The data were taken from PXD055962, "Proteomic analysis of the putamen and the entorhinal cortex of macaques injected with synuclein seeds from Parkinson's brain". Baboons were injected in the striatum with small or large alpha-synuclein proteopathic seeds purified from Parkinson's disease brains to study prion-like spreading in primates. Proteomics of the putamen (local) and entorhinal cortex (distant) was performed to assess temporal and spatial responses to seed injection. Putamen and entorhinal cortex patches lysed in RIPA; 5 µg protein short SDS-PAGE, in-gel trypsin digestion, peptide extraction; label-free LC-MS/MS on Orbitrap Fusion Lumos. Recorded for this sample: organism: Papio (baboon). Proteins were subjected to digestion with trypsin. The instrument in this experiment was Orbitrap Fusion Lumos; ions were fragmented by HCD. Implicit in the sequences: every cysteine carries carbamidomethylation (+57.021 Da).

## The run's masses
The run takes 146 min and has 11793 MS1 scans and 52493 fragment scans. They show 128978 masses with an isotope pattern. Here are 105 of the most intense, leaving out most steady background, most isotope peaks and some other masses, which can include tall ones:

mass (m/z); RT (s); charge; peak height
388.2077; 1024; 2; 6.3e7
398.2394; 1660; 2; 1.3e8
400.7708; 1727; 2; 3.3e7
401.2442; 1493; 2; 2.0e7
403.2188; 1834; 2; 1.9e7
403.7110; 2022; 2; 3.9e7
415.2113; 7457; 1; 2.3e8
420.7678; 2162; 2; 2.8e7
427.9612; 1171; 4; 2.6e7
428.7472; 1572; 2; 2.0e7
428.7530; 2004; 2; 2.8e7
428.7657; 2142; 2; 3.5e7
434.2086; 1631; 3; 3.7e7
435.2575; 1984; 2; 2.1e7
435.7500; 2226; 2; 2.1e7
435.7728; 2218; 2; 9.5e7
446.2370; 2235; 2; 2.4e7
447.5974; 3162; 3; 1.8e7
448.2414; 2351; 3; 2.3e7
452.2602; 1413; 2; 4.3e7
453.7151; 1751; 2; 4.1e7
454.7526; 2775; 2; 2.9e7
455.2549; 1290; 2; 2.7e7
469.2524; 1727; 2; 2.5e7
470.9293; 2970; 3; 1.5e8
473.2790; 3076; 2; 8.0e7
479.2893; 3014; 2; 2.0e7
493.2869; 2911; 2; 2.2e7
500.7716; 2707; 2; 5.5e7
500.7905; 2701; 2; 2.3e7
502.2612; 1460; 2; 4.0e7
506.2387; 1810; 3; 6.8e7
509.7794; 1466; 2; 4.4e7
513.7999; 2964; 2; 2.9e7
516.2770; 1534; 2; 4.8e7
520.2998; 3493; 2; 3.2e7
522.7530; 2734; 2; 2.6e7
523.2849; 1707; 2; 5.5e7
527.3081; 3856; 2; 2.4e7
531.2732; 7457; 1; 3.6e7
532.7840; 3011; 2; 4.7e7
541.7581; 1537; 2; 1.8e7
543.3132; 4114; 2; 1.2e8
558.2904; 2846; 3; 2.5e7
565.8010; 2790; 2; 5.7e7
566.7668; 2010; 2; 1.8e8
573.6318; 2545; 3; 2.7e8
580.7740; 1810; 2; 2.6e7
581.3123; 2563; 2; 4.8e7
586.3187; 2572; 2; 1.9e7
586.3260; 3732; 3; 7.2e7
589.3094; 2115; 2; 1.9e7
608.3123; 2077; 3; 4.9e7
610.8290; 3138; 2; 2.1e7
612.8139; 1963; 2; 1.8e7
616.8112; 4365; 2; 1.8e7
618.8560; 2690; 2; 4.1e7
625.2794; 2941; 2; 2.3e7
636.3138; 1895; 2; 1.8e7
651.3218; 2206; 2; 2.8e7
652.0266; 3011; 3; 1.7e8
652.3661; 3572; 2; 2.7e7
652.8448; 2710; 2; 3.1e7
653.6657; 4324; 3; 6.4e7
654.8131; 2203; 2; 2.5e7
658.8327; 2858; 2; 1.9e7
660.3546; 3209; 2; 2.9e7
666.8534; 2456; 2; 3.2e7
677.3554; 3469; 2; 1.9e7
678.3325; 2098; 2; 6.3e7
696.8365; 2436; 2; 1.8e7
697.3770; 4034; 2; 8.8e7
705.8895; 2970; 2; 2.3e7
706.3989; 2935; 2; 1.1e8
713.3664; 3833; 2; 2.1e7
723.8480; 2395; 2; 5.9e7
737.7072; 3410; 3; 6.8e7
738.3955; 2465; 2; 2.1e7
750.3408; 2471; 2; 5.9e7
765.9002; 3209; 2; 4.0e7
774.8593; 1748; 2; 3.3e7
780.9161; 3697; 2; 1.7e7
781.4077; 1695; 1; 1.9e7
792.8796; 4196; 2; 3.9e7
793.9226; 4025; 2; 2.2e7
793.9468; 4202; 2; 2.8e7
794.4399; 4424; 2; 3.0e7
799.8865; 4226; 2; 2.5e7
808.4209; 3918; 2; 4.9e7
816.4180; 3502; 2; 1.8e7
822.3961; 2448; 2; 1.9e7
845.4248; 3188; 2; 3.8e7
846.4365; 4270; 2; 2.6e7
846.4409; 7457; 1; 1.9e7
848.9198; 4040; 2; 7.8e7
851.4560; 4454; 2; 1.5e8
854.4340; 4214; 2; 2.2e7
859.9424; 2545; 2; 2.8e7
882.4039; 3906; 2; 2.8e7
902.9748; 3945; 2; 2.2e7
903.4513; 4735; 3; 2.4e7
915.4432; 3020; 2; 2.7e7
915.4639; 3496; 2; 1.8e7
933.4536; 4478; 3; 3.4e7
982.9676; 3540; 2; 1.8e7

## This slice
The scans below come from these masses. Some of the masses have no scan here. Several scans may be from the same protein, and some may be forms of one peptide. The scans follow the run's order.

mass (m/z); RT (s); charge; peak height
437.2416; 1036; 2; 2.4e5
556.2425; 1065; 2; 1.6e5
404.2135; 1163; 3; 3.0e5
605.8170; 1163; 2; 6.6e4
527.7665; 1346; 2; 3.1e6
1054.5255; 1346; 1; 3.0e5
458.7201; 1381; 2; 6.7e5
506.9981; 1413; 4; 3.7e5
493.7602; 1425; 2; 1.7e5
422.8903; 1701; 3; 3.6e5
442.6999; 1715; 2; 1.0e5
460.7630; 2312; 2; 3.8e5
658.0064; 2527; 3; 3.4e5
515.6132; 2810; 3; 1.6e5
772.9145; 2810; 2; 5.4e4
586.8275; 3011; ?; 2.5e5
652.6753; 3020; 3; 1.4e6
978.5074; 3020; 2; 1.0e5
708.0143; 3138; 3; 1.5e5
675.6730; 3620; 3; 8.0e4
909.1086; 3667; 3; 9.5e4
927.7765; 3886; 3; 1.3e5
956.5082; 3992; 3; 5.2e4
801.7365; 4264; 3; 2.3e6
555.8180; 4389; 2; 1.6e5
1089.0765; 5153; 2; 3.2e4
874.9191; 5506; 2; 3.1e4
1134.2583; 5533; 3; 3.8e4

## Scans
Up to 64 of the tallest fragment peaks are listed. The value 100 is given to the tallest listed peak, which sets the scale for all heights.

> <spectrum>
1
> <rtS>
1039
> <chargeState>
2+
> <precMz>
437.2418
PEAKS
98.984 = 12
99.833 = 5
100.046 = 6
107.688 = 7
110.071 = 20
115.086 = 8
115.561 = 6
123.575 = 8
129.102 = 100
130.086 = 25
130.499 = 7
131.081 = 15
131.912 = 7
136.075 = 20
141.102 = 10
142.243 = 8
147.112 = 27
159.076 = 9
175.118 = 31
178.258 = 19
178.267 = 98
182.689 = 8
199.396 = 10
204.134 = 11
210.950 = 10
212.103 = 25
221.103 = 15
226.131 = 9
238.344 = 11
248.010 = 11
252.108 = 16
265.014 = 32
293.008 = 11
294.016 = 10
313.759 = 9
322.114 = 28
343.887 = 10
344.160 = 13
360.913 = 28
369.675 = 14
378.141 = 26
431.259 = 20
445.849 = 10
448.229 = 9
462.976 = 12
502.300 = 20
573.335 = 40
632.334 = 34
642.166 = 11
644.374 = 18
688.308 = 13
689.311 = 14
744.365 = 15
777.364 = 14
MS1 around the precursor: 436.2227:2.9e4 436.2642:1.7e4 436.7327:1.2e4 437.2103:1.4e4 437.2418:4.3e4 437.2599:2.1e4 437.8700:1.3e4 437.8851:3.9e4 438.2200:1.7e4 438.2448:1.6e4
Peaks accounted for: y(1) +K at 147.11, y(5) at 431.26, y(6) +A at 502.30, y(7) +A at 573.34, y(8) +A at 644.37, b(2) +GT at 159.08, y(1)-H2O at 129.10, y(1)-NH3 at 130.09, b(3)-H2O at 212.10, a(2) at 131.08
Possible sequences: {"GTAAAAAAAAK": "high, 99%"}
Protein: Large ribosomal subunit protein eL14 (A0A2I3N5Z6, Papio anubis)

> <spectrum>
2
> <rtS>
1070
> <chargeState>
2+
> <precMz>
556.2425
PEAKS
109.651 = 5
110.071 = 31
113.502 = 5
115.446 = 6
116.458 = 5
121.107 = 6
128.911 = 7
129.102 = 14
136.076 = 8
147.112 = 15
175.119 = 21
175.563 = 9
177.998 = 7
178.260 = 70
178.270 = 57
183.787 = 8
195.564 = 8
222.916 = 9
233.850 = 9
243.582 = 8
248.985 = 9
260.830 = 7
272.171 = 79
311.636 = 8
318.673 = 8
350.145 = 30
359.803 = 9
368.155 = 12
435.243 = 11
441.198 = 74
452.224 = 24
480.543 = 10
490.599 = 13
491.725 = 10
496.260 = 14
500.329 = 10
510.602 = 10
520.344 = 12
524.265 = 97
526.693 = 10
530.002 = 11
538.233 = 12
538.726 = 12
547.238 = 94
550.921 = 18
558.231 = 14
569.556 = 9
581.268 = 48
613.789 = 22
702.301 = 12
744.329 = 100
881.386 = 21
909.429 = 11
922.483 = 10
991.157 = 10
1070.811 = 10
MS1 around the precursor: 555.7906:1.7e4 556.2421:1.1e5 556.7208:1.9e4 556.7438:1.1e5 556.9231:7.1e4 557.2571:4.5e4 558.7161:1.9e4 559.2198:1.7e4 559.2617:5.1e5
Peaks accounted for: y(1) +R at 175.12, y(3) +NY at 452.22, y(4) +E at 581.27, y(5) +Y at 744.33, y(6) +H at 881.39, y(6)++ at 441.20, y(7)++ +T at 491.73, b(3) +ETH at 368.16, b(3)-H2O at 350.15, parent-H2O++ at 547.24, imm H at 110.07, imm Y at 136.08
Possible sequences: {"ETHYENYR": "high, 99%"}
Protein: Septin 4 (SEPTIN4, A0A2I3MU17, Papio anubis)

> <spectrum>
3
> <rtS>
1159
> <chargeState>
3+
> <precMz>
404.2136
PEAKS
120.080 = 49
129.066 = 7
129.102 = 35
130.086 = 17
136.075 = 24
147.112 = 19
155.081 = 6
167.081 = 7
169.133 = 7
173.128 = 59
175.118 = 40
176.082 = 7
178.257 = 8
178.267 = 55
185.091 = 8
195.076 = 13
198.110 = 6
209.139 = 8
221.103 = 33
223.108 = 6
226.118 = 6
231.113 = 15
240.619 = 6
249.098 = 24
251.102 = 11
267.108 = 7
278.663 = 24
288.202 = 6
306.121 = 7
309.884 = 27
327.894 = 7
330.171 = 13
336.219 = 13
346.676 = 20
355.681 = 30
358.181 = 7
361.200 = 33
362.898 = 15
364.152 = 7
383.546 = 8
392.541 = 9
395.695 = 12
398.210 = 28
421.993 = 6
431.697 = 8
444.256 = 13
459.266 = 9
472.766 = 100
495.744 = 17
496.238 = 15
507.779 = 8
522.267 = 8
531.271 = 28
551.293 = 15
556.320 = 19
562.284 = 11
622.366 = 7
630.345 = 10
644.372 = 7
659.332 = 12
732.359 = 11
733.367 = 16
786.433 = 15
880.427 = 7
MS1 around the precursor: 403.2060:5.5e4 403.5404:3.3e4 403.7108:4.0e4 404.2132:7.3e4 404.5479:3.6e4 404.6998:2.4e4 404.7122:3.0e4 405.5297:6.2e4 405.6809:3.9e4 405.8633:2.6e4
Peaks accounted for: y(1) +R at 175.12, y(5)++ at 336.22, y(7)++ +SE at 444.26, y(8)++ +G at 472.77, y(9)+++ +H at 361.20, b(2) +EH at 267.11, b(2)-H2O at 249.10, b(3)-H2O at 306.12, parent-H2O+++ at 398.21
Possible sequences: {"EHGSELNLRR": "high, 98%"}
Protein: Glucose-6-phosphate isomerase (GPI, A0A2I3NEH6, Papio anubis)

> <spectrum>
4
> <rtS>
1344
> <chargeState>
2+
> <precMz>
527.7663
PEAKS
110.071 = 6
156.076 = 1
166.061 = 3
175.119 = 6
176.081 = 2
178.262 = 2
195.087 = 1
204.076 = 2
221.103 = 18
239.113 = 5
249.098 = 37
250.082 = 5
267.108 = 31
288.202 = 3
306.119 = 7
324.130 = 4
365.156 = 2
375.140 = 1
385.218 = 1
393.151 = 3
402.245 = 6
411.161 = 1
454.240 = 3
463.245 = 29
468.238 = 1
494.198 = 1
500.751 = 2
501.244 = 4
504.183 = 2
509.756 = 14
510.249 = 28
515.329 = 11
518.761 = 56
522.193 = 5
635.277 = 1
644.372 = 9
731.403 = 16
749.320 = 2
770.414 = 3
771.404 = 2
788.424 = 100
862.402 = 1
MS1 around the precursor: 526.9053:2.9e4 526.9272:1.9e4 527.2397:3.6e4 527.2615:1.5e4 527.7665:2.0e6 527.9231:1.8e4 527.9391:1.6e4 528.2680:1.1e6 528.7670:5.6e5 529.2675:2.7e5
Peaks accounted for: y(1) +R at 175.12, y(2) +L at 288.20, y(3) +N at 402.25, y(4) +L at 515.33, y(5) +E at 644.37, y(6) +S at 731.40, y(7) +G at 788.42, y(8)++ +H at 463.25, b(2) +EH at 267.11, b(3) +G at 324.13, b(4) +S at 411.16, y(3)-NH3 at 385.22, y(7)-H2O at 770.41, y(7)-NH3 at 771.40, y(8)-H2O++ at 454.24, b(2)-H2O at 249.10, b(3)-H2O at 306.12, b(4)-H2O at 393.15, b(5)-H2O at 522.19, b(6)-H2O at 635.28, b(7)-H2O at 749.32, b(8)-H2O at 862.40, a(2) at 239.11, parent-H2O++ at 518.76, int. HG at 195.09, imm H at 110.07
Possible sequences: {"EHGSELNLR": "high, 99%"}
Protein: Glucose-6-phosphate isomerase (GPI, A0A2I3NEH6, Papio anubis)

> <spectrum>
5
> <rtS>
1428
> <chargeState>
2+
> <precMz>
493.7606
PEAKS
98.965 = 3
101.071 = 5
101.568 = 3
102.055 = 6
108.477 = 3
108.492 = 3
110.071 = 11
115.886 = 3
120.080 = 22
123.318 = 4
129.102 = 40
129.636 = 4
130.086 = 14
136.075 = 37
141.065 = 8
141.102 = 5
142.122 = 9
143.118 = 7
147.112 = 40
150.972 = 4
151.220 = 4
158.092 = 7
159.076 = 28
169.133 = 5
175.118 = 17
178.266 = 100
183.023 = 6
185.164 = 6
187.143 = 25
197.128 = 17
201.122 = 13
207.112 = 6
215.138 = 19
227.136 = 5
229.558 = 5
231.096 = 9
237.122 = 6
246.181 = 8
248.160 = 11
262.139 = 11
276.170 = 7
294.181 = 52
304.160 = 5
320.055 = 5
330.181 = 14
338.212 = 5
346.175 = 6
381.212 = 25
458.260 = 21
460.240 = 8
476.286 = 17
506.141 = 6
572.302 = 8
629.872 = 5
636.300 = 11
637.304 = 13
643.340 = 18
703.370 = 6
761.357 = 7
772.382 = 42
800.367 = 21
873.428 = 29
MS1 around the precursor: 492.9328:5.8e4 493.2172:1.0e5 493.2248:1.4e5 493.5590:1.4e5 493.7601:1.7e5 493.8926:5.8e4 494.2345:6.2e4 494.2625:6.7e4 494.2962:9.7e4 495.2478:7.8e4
Peaks accounted for: y(1) +K at 147.11, y(2) +D at 262.14, y(4) +PV at 458.26, y(5) +N at 572.30, y(6) +A at 643.34, y(7) +E at 772.38, y(8) +T at 873.43, b(2) +LT at 215.14, y(1)-H2O at 129.10, y(1)-NH3 at 130.09, b(2)-H2O at 197.13, a(2) at 187.14, imm E at 102.06
Possible sequences: {"LTEANPVDK": "high, 99%"}
Protein: Large ribosomal subunit protein bL12m (MRPL12, A0A096NTH9, Papio anubis)

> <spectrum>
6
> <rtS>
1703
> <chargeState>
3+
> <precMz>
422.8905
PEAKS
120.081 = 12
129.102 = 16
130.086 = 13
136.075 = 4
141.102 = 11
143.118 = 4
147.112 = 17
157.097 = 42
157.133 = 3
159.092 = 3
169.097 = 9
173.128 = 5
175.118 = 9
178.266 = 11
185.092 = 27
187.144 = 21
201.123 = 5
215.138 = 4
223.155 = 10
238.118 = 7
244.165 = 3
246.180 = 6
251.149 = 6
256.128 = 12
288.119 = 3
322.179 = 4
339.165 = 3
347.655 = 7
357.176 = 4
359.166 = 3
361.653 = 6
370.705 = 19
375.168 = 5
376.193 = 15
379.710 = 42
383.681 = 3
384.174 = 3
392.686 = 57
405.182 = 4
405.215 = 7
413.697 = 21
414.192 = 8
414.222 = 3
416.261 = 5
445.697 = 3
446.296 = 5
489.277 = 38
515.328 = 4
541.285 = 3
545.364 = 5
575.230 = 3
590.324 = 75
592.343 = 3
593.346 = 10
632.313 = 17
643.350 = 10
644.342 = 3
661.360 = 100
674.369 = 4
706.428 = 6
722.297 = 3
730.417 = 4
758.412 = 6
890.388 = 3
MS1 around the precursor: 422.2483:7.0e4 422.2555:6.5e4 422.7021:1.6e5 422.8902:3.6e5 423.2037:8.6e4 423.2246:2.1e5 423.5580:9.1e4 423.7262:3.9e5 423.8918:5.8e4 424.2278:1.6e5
Peaks accounted for: y(1) +K at 147.11, y(2) +V at 246.18, y(4) +SL at 446.30, y(5) +V at 545.36, b(5) at 575.23, b(5)++ at 288.12, b(6) +F at 722.30, b(6)++ at 361.65, y(1)-H2O at 129.10, y(1)-NH3 at 130.09, y(4)-NH3++ at 215.14, b(8)-H2O at 890.39, b(8)-H2O++ at 445.70, imm F at 120.08
Possible sequences: {"GNHHEFVSLVK": "fairly high, 90%"}
Protein: VPS26 retromer complex component B (VPS26B, A0A096N4Y0, Papio anubis)

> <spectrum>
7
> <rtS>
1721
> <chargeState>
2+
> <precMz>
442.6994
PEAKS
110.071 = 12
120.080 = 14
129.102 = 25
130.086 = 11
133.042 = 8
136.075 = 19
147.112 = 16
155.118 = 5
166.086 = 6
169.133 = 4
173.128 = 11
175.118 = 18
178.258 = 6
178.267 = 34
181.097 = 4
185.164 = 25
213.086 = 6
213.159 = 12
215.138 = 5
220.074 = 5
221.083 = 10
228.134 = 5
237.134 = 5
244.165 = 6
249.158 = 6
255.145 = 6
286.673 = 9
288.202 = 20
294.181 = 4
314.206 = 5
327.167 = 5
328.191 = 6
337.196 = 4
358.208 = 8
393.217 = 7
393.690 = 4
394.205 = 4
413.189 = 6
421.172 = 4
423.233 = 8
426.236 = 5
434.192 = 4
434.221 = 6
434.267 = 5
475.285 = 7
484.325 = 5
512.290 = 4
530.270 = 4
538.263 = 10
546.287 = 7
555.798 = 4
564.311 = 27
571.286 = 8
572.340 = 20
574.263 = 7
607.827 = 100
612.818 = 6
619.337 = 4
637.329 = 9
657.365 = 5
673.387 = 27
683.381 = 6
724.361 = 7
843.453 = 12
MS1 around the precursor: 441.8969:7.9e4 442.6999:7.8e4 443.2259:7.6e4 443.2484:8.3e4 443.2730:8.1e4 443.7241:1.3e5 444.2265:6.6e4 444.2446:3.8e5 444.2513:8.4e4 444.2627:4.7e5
Peaks accounted for: y(1) +R at 175.12, y(3) +FT at 423.23, y(4) +D at 538.26, y(5) +V at 637.33, y(6) +S at 724.36, a(1) at 133.04, a(2) at 220.07, imm F at 120.08
Possible sequences: {"CSVDFTR": "fairly high, 90%"}
Protein: Leukotriene A(4) hydrolase (LTA4H, A0A8I5NWJ3, Papio anubis)

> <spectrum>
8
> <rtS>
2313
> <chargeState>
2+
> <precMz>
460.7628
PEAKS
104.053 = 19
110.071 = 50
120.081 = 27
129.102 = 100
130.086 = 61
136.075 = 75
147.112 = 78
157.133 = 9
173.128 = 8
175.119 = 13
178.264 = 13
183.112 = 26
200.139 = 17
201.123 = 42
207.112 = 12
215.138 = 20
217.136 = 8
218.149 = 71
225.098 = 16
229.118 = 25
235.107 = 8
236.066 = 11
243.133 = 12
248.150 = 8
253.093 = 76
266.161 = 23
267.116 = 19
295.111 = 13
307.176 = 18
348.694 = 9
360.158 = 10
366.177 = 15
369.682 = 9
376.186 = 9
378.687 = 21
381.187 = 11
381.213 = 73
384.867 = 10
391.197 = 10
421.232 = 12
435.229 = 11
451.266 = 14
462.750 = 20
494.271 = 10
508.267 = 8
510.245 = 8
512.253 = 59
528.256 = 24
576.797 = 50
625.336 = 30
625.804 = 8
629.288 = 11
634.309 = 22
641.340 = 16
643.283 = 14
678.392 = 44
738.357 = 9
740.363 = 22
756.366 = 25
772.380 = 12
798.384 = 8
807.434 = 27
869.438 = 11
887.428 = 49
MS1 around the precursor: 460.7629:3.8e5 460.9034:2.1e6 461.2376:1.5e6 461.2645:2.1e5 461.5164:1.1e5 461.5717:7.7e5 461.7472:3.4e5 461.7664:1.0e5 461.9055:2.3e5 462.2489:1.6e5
Peaks accounted for: y(1) +R at 175.12, y(3) +YI at 451.27, y(5) +NI at 678.39, y(6) +E at 807.43, b(2) +IE at 243.13, a(2) at 215.14, imm Y at 136.08
Possible sequences: {"IENIYIR": "fairly high, 90%"}
Protein: Long-chain-fatty-acid--CoA ligase (ACSL6, A0A8I5NS62, Papio anubis)
Probable co-eluting peptide: LDHKFDLMYAK (3+, m/z 460.90): y(1) at 147.11, y(2) at 218.15, b(2) at 229.12, b(3) at 366.18, y(3) at 381.21, b(4) at 494.27, y(4) at 512.25, y(5) at 625.34, b(5) at 641.34, y(6) at 740.36, b(6) at 756.37, y(7) at 887.43

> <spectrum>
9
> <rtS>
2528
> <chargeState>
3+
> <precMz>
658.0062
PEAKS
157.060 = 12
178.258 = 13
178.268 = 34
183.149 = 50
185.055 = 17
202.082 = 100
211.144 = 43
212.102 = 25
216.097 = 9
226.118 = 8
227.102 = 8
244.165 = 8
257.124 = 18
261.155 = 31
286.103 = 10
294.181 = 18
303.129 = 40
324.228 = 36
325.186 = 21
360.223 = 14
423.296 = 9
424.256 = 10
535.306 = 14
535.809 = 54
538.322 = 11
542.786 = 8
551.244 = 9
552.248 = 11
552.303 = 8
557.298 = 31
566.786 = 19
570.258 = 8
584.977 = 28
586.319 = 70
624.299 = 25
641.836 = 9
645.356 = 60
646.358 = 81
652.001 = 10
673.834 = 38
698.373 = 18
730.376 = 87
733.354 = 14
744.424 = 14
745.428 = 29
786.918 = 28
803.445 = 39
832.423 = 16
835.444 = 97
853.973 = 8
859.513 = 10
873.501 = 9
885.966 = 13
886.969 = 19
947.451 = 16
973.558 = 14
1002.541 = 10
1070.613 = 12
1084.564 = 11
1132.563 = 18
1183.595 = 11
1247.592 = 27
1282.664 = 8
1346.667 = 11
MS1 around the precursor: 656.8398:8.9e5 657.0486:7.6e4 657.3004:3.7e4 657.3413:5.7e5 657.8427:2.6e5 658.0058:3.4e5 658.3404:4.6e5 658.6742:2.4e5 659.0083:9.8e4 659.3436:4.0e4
Peaks accounted for: y(2) +NK at 261.16, y(3) +V at 360.22, y(5) +PE at 586.32, y(6) +M[+15.9949] at 733.35, y(7) +V at 832.42, y(8) +D at 947.45, y(10) +GK at 1132.56, y(10)++ at 566.79, y(11) +D at 1247.59, y(11)++ at 624.30, y(12) +V at 1346.67, y(12)++ at 673.83, y(13)++ +L at 730.38, y(14)++ +I at 786.92, y(15)++ +P at 835.44, y(15)+++ at 557.30, y(16)++ +T at 885.97, b(2) +SN at 202.08, b(3) +T at 303.13, y(11)-CH4SO at 1183.60, y(12)-CH4SO at 1282.66, y(12)-CH4SO++ at 641.84, y(13)-CH4SO++ at 698.37, y(15)-CH4SO++ at 803.45, y(16)-CH4SO++ at 853.97, b(2)-NH3 at 185.06, b(3)-NH3 at 286.10, parent-H2O+++ at 652.00, int. PI-CO at 183.15, int. PI at 211.14, int. NT at 216.10, int. PE at 227.10, int. PIL at 324.23, int. PILV at 423.30, int. PILVD at 538.32
Possible sequences: {"SNTPILVDGKDVM[+15.9949]PEVNK": "high, 99%"}
Protein: Glucose-6-phosphate isomerase (GPI, A0A2I3NEH6, Papio anubis)

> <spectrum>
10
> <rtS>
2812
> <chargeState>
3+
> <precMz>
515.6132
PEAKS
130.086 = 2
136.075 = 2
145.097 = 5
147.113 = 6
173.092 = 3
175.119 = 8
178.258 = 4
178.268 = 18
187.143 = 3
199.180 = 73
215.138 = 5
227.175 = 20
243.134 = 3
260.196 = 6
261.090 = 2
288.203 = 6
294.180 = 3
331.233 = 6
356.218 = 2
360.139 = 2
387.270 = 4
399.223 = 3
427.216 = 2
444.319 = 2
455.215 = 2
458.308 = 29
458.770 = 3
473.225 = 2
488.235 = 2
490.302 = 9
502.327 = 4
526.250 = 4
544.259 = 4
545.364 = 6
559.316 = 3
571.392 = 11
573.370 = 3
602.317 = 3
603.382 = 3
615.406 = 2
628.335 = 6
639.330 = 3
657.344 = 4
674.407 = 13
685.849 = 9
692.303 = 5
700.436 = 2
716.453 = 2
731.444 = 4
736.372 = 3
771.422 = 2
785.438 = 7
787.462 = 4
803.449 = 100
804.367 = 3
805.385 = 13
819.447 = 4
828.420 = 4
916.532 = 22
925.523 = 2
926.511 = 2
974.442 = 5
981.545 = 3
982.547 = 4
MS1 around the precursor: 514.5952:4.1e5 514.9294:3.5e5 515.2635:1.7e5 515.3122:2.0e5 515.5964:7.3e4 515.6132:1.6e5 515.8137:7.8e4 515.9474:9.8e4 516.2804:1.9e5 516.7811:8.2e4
Peaks accounted for: y(1) +R at 175.12, y(2) +L at 288.20, y(3) +V at 387.27, y(4) +A at 458.31, y(5) +I at 571.39, y(6) +E at 700.44, b(6) at 602.32, b(9) +ENE at 974.44
Possible sequences: {"GKESSIENEIAVLR": "high, 99%"}
Protein: calcium/calmodulin-dependent protein kinase (CAMK1D, A0A096P3F8, Papio anubis)
Probable co-eluting peptide: IIEETLALK (2+, m/z 515.31): y(1) at 147.11, b(2) at 227.18, y(2) at 260.20, y(3) at 331.23, b(3) at 356.22, y(4) at 444.32, y(5) at 545.36, y(6) at 674.41, y(7) at 803.45, y(8) at 916.53

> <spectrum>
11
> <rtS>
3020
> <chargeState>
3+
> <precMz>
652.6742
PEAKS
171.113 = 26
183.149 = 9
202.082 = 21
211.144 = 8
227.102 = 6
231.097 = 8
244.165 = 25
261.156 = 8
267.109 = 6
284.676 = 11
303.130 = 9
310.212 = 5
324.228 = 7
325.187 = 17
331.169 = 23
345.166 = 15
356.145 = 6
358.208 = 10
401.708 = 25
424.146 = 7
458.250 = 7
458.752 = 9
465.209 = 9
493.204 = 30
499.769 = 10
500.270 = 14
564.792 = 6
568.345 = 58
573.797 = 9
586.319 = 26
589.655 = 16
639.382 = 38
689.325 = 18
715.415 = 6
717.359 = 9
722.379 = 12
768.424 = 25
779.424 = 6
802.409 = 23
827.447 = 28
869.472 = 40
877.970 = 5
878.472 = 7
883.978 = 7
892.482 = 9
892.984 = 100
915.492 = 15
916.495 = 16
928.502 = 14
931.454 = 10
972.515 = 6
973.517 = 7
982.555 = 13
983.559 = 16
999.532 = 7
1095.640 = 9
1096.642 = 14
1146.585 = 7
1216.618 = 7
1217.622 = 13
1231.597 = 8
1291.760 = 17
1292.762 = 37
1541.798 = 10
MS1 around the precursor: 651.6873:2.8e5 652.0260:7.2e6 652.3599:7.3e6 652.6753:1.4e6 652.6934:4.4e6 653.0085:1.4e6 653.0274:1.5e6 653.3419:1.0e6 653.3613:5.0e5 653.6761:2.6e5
Relative to scan 9, this peptide measures about 16.00 Da lighter. Recurring here: scan 9's b(2), b(3), y(2) and y(5). Moved by the same mass, divided by the ion's charge: scan 9's y(6) to 717.36, y(8) to 931.45, y(11) to 1231.60, y(13)++ to 722.38, y(15)++ to 827.45.
Peaks accounted for: y(2) +NK at 261.16, y(5) +PEV at 586.32, y(6) +M at 717.36, y(8) +DV at 931.45, y(11) +DGK at 1231.60, y(13)++ +LV at 722.38, y(15)++ +PI at 827.45, y(16)++ +T at 877.97, b(2) +SN at 202.08, b(3) +T at 303.13, y(16)++ isotope at 878.47
Possible sequences: {"SNTPILVDGKDVMPEVNK": "fairly high, 90%"}
Protein: Glucose-6-phosphate isomerase (GPI, A0A2I3NEH6, Papio anubis)
Probable co-eluting peptide: VAPEEHPVLLTEAPLNPK (3+, m/z 652.03): b(2) at 171.11, y(2) at 244.17, y(3) at 358.21, y(5) at 568.35, y(6) at 639.38, y(7) at 768.42, y(8) at 869.47, b(9) at 972.52, y(9) at 982.56, y(10) at 1095.64, y(12) at 1291.76

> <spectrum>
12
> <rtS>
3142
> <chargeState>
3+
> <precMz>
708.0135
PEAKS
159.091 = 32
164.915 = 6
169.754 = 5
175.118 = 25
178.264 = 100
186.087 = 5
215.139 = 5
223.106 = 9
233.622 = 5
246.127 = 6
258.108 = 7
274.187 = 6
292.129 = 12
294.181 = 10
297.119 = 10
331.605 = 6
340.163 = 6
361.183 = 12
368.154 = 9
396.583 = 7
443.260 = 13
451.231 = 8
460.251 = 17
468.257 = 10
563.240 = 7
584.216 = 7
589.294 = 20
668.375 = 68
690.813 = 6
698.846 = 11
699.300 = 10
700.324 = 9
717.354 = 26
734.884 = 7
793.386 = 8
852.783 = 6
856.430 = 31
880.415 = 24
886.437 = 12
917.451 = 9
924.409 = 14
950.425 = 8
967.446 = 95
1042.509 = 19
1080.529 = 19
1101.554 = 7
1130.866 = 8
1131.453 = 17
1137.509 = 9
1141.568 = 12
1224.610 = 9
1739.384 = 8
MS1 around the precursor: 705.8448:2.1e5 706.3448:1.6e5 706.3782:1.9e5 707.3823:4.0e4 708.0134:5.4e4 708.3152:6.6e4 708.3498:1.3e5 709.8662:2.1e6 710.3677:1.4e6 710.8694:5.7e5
Peaks accounted for: y(1) +R at 175.12, y(3) +AD at 361.18, y(4) +V at 460.25, y(5) +E at 589.29, y(6) +Q at 717.35, y(7) +Y at 880.42, y(8) +S at 967.45, y(9) +L at 1080.53, b(4) at 468.26, b(7) +PYQ at 856.43, b(8) +W at 1042.51, y(6)-NH3 at 700.32, y(8)-NH3 at 950.43, b(4)-NH3 at 451.23, b(10)-H2O at 1224.61, int. QE at 258.11, int. YQ at 292.13, int. PNQ at 340.16, imm W at 159.09
Possible sequences: {"KPNQPYQWLSYQEVADR": "high, 99%"}
Protein: Long-chain-fatty-acid--CoA ligase (ACSL6, A0A8I5NS62, Papio anubis)

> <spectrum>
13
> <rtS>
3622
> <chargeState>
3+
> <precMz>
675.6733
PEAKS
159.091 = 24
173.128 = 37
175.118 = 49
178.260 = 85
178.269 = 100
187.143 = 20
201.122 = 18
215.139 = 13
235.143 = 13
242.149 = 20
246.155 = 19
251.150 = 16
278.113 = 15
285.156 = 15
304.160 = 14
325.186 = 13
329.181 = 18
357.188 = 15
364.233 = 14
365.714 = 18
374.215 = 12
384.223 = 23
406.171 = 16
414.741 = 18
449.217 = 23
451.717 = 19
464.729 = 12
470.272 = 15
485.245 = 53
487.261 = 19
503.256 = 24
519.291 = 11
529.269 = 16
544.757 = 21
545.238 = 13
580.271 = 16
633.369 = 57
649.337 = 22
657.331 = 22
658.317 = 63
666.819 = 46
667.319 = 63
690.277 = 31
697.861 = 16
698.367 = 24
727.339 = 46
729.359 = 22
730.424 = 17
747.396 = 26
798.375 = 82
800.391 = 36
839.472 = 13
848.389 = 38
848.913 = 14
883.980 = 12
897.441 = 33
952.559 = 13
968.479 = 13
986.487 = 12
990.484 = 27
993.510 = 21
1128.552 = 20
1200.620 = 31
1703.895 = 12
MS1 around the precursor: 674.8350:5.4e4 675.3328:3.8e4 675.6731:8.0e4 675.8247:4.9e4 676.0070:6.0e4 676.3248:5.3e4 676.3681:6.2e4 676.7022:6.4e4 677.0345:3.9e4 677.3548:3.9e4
Peaks accounted for: y(1) +R at 175.12, y(2) +E at 304.16, y(4) +FE at 580.27, y(5) +F at 727.34, y(6) +A at 798.38, y(7) +V at 897.44, y(8) +A at 968.48, y(14)++ at 800.39, y(15)++ +P at 848.91, b(2) +TV at 201.12, b(3) +Q at 329.18, b(9) at 986.49, b(10)++ +A at 529.27, b(11) +A at 1128.55, b(6)-H2O at 633.37, a(2) at 173.13, int. AAV at 242.15, int. VQP at 325.19, int. PKPDYG at 658.32
Possible sequences: {"TVQPKPDYGAAVAFFEER": "high, 99%"}
Protein: Aminoacylase-1 (ACY1, A0A2I3N7F2, Papio anubis)
Probable co-eluting peptide: LHLPTAPPPLNEGESLVSR (3+, m/z 676.37): b(2) at 251.15, b(3) at 364.23, b(7) at 730.42, y(7) at 747.40, y(9) at 990.48, y(11) at 1200.62

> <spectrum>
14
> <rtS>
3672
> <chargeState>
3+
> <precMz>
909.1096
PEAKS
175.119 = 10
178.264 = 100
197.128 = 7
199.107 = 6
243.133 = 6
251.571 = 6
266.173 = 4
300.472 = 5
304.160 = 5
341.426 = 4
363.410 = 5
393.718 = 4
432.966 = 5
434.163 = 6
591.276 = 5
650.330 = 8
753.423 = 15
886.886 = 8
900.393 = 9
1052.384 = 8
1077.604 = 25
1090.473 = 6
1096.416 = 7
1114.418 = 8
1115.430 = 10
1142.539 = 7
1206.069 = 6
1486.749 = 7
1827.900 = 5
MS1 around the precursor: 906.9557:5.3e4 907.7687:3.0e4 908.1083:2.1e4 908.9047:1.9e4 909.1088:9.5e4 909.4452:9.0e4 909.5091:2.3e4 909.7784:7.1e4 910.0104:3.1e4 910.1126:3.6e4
Peaks accounted for: none
Possible sequences: no confident match

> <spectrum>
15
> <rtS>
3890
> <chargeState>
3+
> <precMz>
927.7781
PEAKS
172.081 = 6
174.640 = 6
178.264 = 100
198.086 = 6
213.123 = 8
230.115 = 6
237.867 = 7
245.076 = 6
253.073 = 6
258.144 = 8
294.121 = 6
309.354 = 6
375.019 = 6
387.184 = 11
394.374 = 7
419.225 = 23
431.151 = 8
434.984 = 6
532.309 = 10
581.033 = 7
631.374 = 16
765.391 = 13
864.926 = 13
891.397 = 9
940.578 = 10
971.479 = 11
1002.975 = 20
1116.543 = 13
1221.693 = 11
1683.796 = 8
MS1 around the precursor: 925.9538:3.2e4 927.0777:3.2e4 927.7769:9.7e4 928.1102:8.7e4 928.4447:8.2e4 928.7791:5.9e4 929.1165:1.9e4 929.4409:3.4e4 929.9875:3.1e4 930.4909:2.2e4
Peaks accounted for: y(4) at 419.23, y(5) +I at 532.31, y(6) +V at 631.37, y(9) +PLV at 940.58, y(12) +HGS at 1221.69, y(16)++ at 864.93, y(18)++ +FE at 1002.98, y(20)++ +NI at 1116.54, b(3) +SAV at 258.14, b(4) +E at 387.18
Possible sequences: {"SAVEYNIFEGM[+15.9949]E[+14.0157]CHGSPLVVISQGK": "very low, 35%"}
Protein: Dihydropyrimidinase-related protein 1 (CRMP1, A0A2I3LD53, Papio anubis), if the peptide is right

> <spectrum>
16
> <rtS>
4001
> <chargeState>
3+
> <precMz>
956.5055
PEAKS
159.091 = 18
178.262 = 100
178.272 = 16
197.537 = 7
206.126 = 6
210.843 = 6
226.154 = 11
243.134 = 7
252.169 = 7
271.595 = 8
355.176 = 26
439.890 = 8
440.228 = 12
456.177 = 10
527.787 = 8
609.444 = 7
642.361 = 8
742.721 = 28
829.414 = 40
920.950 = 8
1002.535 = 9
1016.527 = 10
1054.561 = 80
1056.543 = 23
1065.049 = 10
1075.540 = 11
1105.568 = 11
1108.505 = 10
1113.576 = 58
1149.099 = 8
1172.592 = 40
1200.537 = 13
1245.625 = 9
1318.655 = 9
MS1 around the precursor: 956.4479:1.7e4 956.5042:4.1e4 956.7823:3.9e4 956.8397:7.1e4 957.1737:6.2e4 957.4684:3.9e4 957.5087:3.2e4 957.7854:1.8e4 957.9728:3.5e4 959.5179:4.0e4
Peaks accounted for: y(9) at 829.41, y(11) +PK at 1054.56, y(11)++ at 527.79, y(22)++ at 1016.53, y(23)++ +P at 1065.05, y(24)++ +P at 1113.58, y(25)++ +A at 1149.10, b(6) at 642.36, y(23)-NH3++ at 1056.54, int. PK at 226.15, imm W at 159.09
Possible sequences: {"LSLWAAPPGPPLSGGLSPDPKPGGAPTSSR": "low, 60%"}
Protein: Arf-GAP with GTPase, ANK repeat and PH domain-containing protein 2 (AGAP2, A0A096NYF0, Papio anubis), if the peptide is right

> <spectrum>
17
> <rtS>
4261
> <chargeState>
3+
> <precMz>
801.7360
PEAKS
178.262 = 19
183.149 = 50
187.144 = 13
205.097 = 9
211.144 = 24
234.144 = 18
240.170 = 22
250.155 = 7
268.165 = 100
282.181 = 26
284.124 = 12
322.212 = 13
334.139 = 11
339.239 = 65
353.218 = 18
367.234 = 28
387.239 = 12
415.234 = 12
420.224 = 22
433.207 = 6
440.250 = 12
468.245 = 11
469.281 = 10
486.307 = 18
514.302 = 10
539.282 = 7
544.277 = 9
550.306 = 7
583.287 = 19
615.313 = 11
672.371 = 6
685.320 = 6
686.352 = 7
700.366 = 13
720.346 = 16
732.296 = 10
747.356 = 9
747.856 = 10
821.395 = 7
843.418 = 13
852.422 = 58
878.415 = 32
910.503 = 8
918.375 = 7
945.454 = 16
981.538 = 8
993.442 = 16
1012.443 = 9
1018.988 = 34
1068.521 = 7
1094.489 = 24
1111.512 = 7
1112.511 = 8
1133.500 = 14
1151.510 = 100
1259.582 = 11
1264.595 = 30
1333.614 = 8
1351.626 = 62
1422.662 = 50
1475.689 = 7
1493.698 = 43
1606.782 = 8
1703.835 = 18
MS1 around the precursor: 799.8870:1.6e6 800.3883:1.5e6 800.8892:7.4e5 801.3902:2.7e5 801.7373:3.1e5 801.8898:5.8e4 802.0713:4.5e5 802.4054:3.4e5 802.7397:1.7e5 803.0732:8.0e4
Peaks accounted for: y(2) +SK at 234.14, y(3) +W at 420.22, y(4) +Y at 583.29, y(5) +H at 720.35, y(6) +T at 821.40, y(7) +G at 878.42, y(8) +D at 993.44, y(9) +T at 1094.49, y(10) +G at 1151.51, y(11) +L at 1264.60, y(12) +S at 1351.63, y(13) +A at 1422.66, y(14) +A at 1493.70, y(14)++ at 747.36, y(15) +I at 1606.78, y(16) +P at 1703.84, y(16)++ at 852.42, y(18)++ +GE at 945.45, y(19)++ +F at 1018.99, y(20)++ +V at 1068.52, b(3) +GPL at 268.17, b(4) +V at 367.23, b(5) +F at 514.30, b(7) +GE at 700.37, b(9) +PI at 910.50, b(10) +A at 981.54, y(10)-H2O at 1133.50, y(12)-H2O at 1333.61, y(14)-H2O at 1475.69, y(16)-H2O++ at 843.42, b(3)-H2O at 250.16, a(3) at 240.17, a(4) at 339.24, a(5) at 486.31, a(7) at 672.37, int. PL-CO at 183.15, int. FG at 205.10, int. PL at 211.14, int. PIA at 282.18, int. GEP at 284.12, int. FGE at 334.14, int. PIAA at 353.22, int. VFGE at 433.21, int. PIAAS at 440.25, y(14)++ isotope at 747.86
Possible sequences: {"GPLVFGEPIAASLGTDGTHYWSK": "high, 99%"}
Protein: Dihydropyrimidinase-related protein 1 (CRMP1, A0A2I3LD53, Papio anubis)

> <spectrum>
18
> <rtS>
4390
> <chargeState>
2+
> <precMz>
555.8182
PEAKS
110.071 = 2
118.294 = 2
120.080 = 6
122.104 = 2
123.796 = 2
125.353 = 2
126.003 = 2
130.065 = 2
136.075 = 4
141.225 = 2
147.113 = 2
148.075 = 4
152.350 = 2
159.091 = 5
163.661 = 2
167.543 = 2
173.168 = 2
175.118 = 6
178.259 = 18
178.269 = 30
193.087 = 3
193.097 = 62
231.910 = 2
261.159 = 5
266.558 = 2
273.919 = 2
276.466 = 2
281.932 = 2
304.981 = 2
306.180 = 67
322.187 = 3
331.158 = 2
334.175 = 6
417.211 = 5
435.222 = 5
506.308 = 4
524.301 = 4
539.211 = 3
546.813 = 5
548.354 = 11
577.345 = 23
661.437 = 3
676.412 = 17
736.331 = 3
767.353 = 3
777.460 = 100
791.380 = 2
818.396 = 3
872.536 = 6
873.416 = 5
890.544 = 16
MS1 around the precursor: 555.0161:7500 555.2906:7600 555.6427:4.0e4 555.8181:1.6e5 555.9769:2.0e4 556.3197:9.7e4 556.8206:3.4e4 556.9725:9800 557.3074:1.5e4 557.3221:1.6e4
Peaks accounted for: y(1) +R at 175.12, y(2) +F at 322.19, y(7) at 777.46, b(3) +VFS at 334.18, a(3) at 306.18, parent-H2O++ at 546.81, imm F at 120.08
Possible sequences: {"VFSAVLTAFR": "low, 60%"}
Protein: G protein-coupled receptor 63 (GPR63, A0A096NA21, Papio anubis), if the peptide is right

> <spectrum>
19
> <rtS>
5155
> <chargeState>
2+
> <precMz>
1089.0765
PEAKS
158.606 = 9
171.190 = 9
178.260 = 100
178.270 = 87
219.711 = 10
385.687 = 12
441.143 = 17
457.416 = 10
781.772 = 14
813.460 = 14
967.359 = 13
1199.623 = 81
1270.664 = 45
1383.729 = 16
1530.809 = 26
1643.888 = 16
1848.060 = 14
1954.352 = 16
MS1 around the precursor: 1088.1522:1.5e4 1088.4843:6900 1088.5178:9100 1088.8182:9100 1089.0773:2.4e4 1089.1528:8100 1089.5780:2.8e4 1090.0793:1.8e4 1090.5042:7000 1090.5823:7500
Peaks accounted for: y(11) at 1199.62, y(12) +A at 1270.66, y(13) +L at 1383.73, y(14) +F at 1530.81, y(15) +L at 1643.89
Possible sequences: {"YEQLLFLAPLSTTEEPLGR": "fairly high, 90%"}
Protein: Arf-GAP with GTPase, ANK repeat and PH domain-containing protein 2 (AGAP2, A0A096NYF0, Papio anubis)

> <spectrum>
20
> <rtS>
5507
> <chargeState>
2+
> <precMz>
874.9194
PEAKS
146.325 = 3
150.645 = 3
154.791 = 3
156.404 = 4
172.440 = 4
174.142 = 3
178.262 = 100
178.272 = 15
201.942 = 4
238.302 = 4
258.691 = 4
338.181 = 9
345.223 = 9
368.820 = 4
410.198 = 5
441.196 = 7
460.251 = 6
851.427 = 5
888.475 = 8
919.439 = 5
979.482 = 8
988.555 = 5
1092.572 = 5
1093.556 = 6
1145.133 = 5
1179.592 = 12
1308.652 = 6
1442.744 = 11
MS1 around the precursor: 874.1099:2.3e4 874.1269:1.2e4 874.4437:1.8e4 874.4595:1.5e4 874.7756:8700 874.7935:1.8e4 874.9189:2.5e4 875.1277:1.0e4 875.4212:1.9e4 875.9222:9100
Peaks accounted for: y(2) +YR at 338.18, y(7) at 851.43, y(8) +Q at 979.48, y(9) +I at 1092.57, y(10) +S at 1179.59, y(11) +E at 1308.65, b(4) at 441.20
Possible sequences: {"[-17.0265]-QSELESIQEVLGDYR": "fairly high, 90%"}
Protein: Microtubule actin crosslinking factor 1 (MACF1, A0A096N0N1, Papio anubis)

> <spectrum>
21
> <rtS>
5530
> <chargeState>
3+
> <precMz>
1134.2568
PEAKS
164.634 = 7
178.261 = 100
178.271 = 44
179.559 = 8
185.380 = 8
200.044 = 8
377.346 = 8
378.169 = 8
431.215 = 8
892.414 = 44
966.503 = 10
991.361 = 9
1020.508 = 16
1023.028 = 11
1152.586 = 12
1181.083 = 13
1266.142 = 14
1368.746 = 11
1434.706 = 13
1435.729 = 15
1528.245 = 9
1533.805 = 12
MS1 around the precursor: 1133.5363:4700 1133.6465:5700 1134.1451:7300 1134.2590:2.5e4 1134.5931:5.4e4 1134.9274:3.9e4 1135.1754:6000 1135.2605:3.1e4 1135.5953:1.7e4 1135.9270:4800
Peaks accounted for: y(8) at 892.41, y(9) +K at 1020.51, y(13) at 1434.71, y(14) +V at 1533.81, y(18)++ at 966.50, y(19)++ +L at 1023.03, y(22)++ +GSD at 1152.59, y(23)++ +G at 1181.08, y(25)++ +GI at 1266.14, b(4) at 431.22
Possible sequences: {"TITDVINIGIGGSDLGPLMVTEALKPYSSEGPR": "fairly high, 90%"}
Protein: Glucose-6-phosphate isomerase (GPI, A0A2I3NEH6, Papio anubis)

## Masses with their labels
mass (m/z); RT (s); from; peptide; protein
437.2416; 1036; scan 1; GTAAAAAAAAK; Large ribosomal subunit protein eL14 (A0A2I3N5Z6)
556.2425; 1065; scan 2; ETHYENYR; SEPTIN4
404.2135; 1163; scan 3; EHGSELNLRR; GPI
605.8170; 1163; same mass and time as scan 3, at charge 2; EHGSELNLRR; GPI
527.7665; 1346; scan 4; EHGSELNLR; GPI
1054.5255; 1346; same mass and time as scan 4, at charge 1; EHGSELNLR; GPI
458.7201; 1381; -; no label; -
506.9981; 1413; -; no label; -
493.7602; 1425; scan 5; LTEANPVDK; MRPL12
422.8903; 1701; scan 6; GNHHEFVSLVK; VPS26B
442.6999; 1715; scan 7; CSVDFTR; LTA4H
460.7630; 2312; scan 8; IENIYIR; ACSL6
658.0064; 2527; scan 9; SNTPILVDGKDVM[+15.9949]PEVNK; GPI
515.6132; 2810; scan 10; GKESSIENEIAVLR; CAMK1D
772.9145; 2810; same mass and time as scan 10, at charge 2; GKESSIENEIAVLR; CAMK1D
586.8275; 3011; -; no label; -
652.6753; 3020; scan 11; SNTPILVDGKDVMPEVNK; GPI
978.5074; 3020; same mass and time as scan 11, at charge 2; SNTPILVDGKDVMPEVNK; GPI
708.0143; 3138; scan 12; KPNQPYQWLSYQEVADR; ACSL6
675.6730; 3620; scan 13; TVQPKPDYGAAVAFFEER; ACY1
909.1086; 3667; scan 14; no label; -
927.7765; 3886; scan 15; SAVEYNIFEGM[+15.9949]E[+14.0157]CHGSPLVVISQGK (only a guess); CRMP1, if the peptide is right
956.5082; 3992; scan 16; LSLWAAPPGPPLSGGLSPDPKPGGAPTSSR (uncertain); AGAP2, if the peptide is right
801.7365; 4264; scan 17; GPLVFGEPIAASLGTDGTHYWSK; CRMP1
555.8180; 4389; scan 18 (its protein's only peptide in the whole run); VFSAVLTAFR (uncertain); GPR63, if the peptide is right (rests on one peptide)
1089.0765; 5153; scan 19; YEQLLFLAPLSTTEEPLGR; AGAP2
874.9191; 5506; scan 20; [-17.0265]-QSELESIQEVLGDYR; MACF1
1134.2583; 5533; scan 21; TITDVINIGIGGSDLGPLMVTEALKPYSSEGPR; GPI

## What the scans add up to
- Scans 3, 4, 9, 11 and 21: 4 peptides of Glucose-6-phosphate isomerase (GPI, A0A2I3NEH6, Papio anubis). These scans cover residues 58-67, 146-163 and 187-219 of its 597 residues.
- Scans 8 and 12: 2 peptides of Long-chain-fatty-acid--CoA ligase (ACSL6, A0A8I5NS62, Papio anubis). These scans cover residues 143-159 and 603-609 of its 727 residues.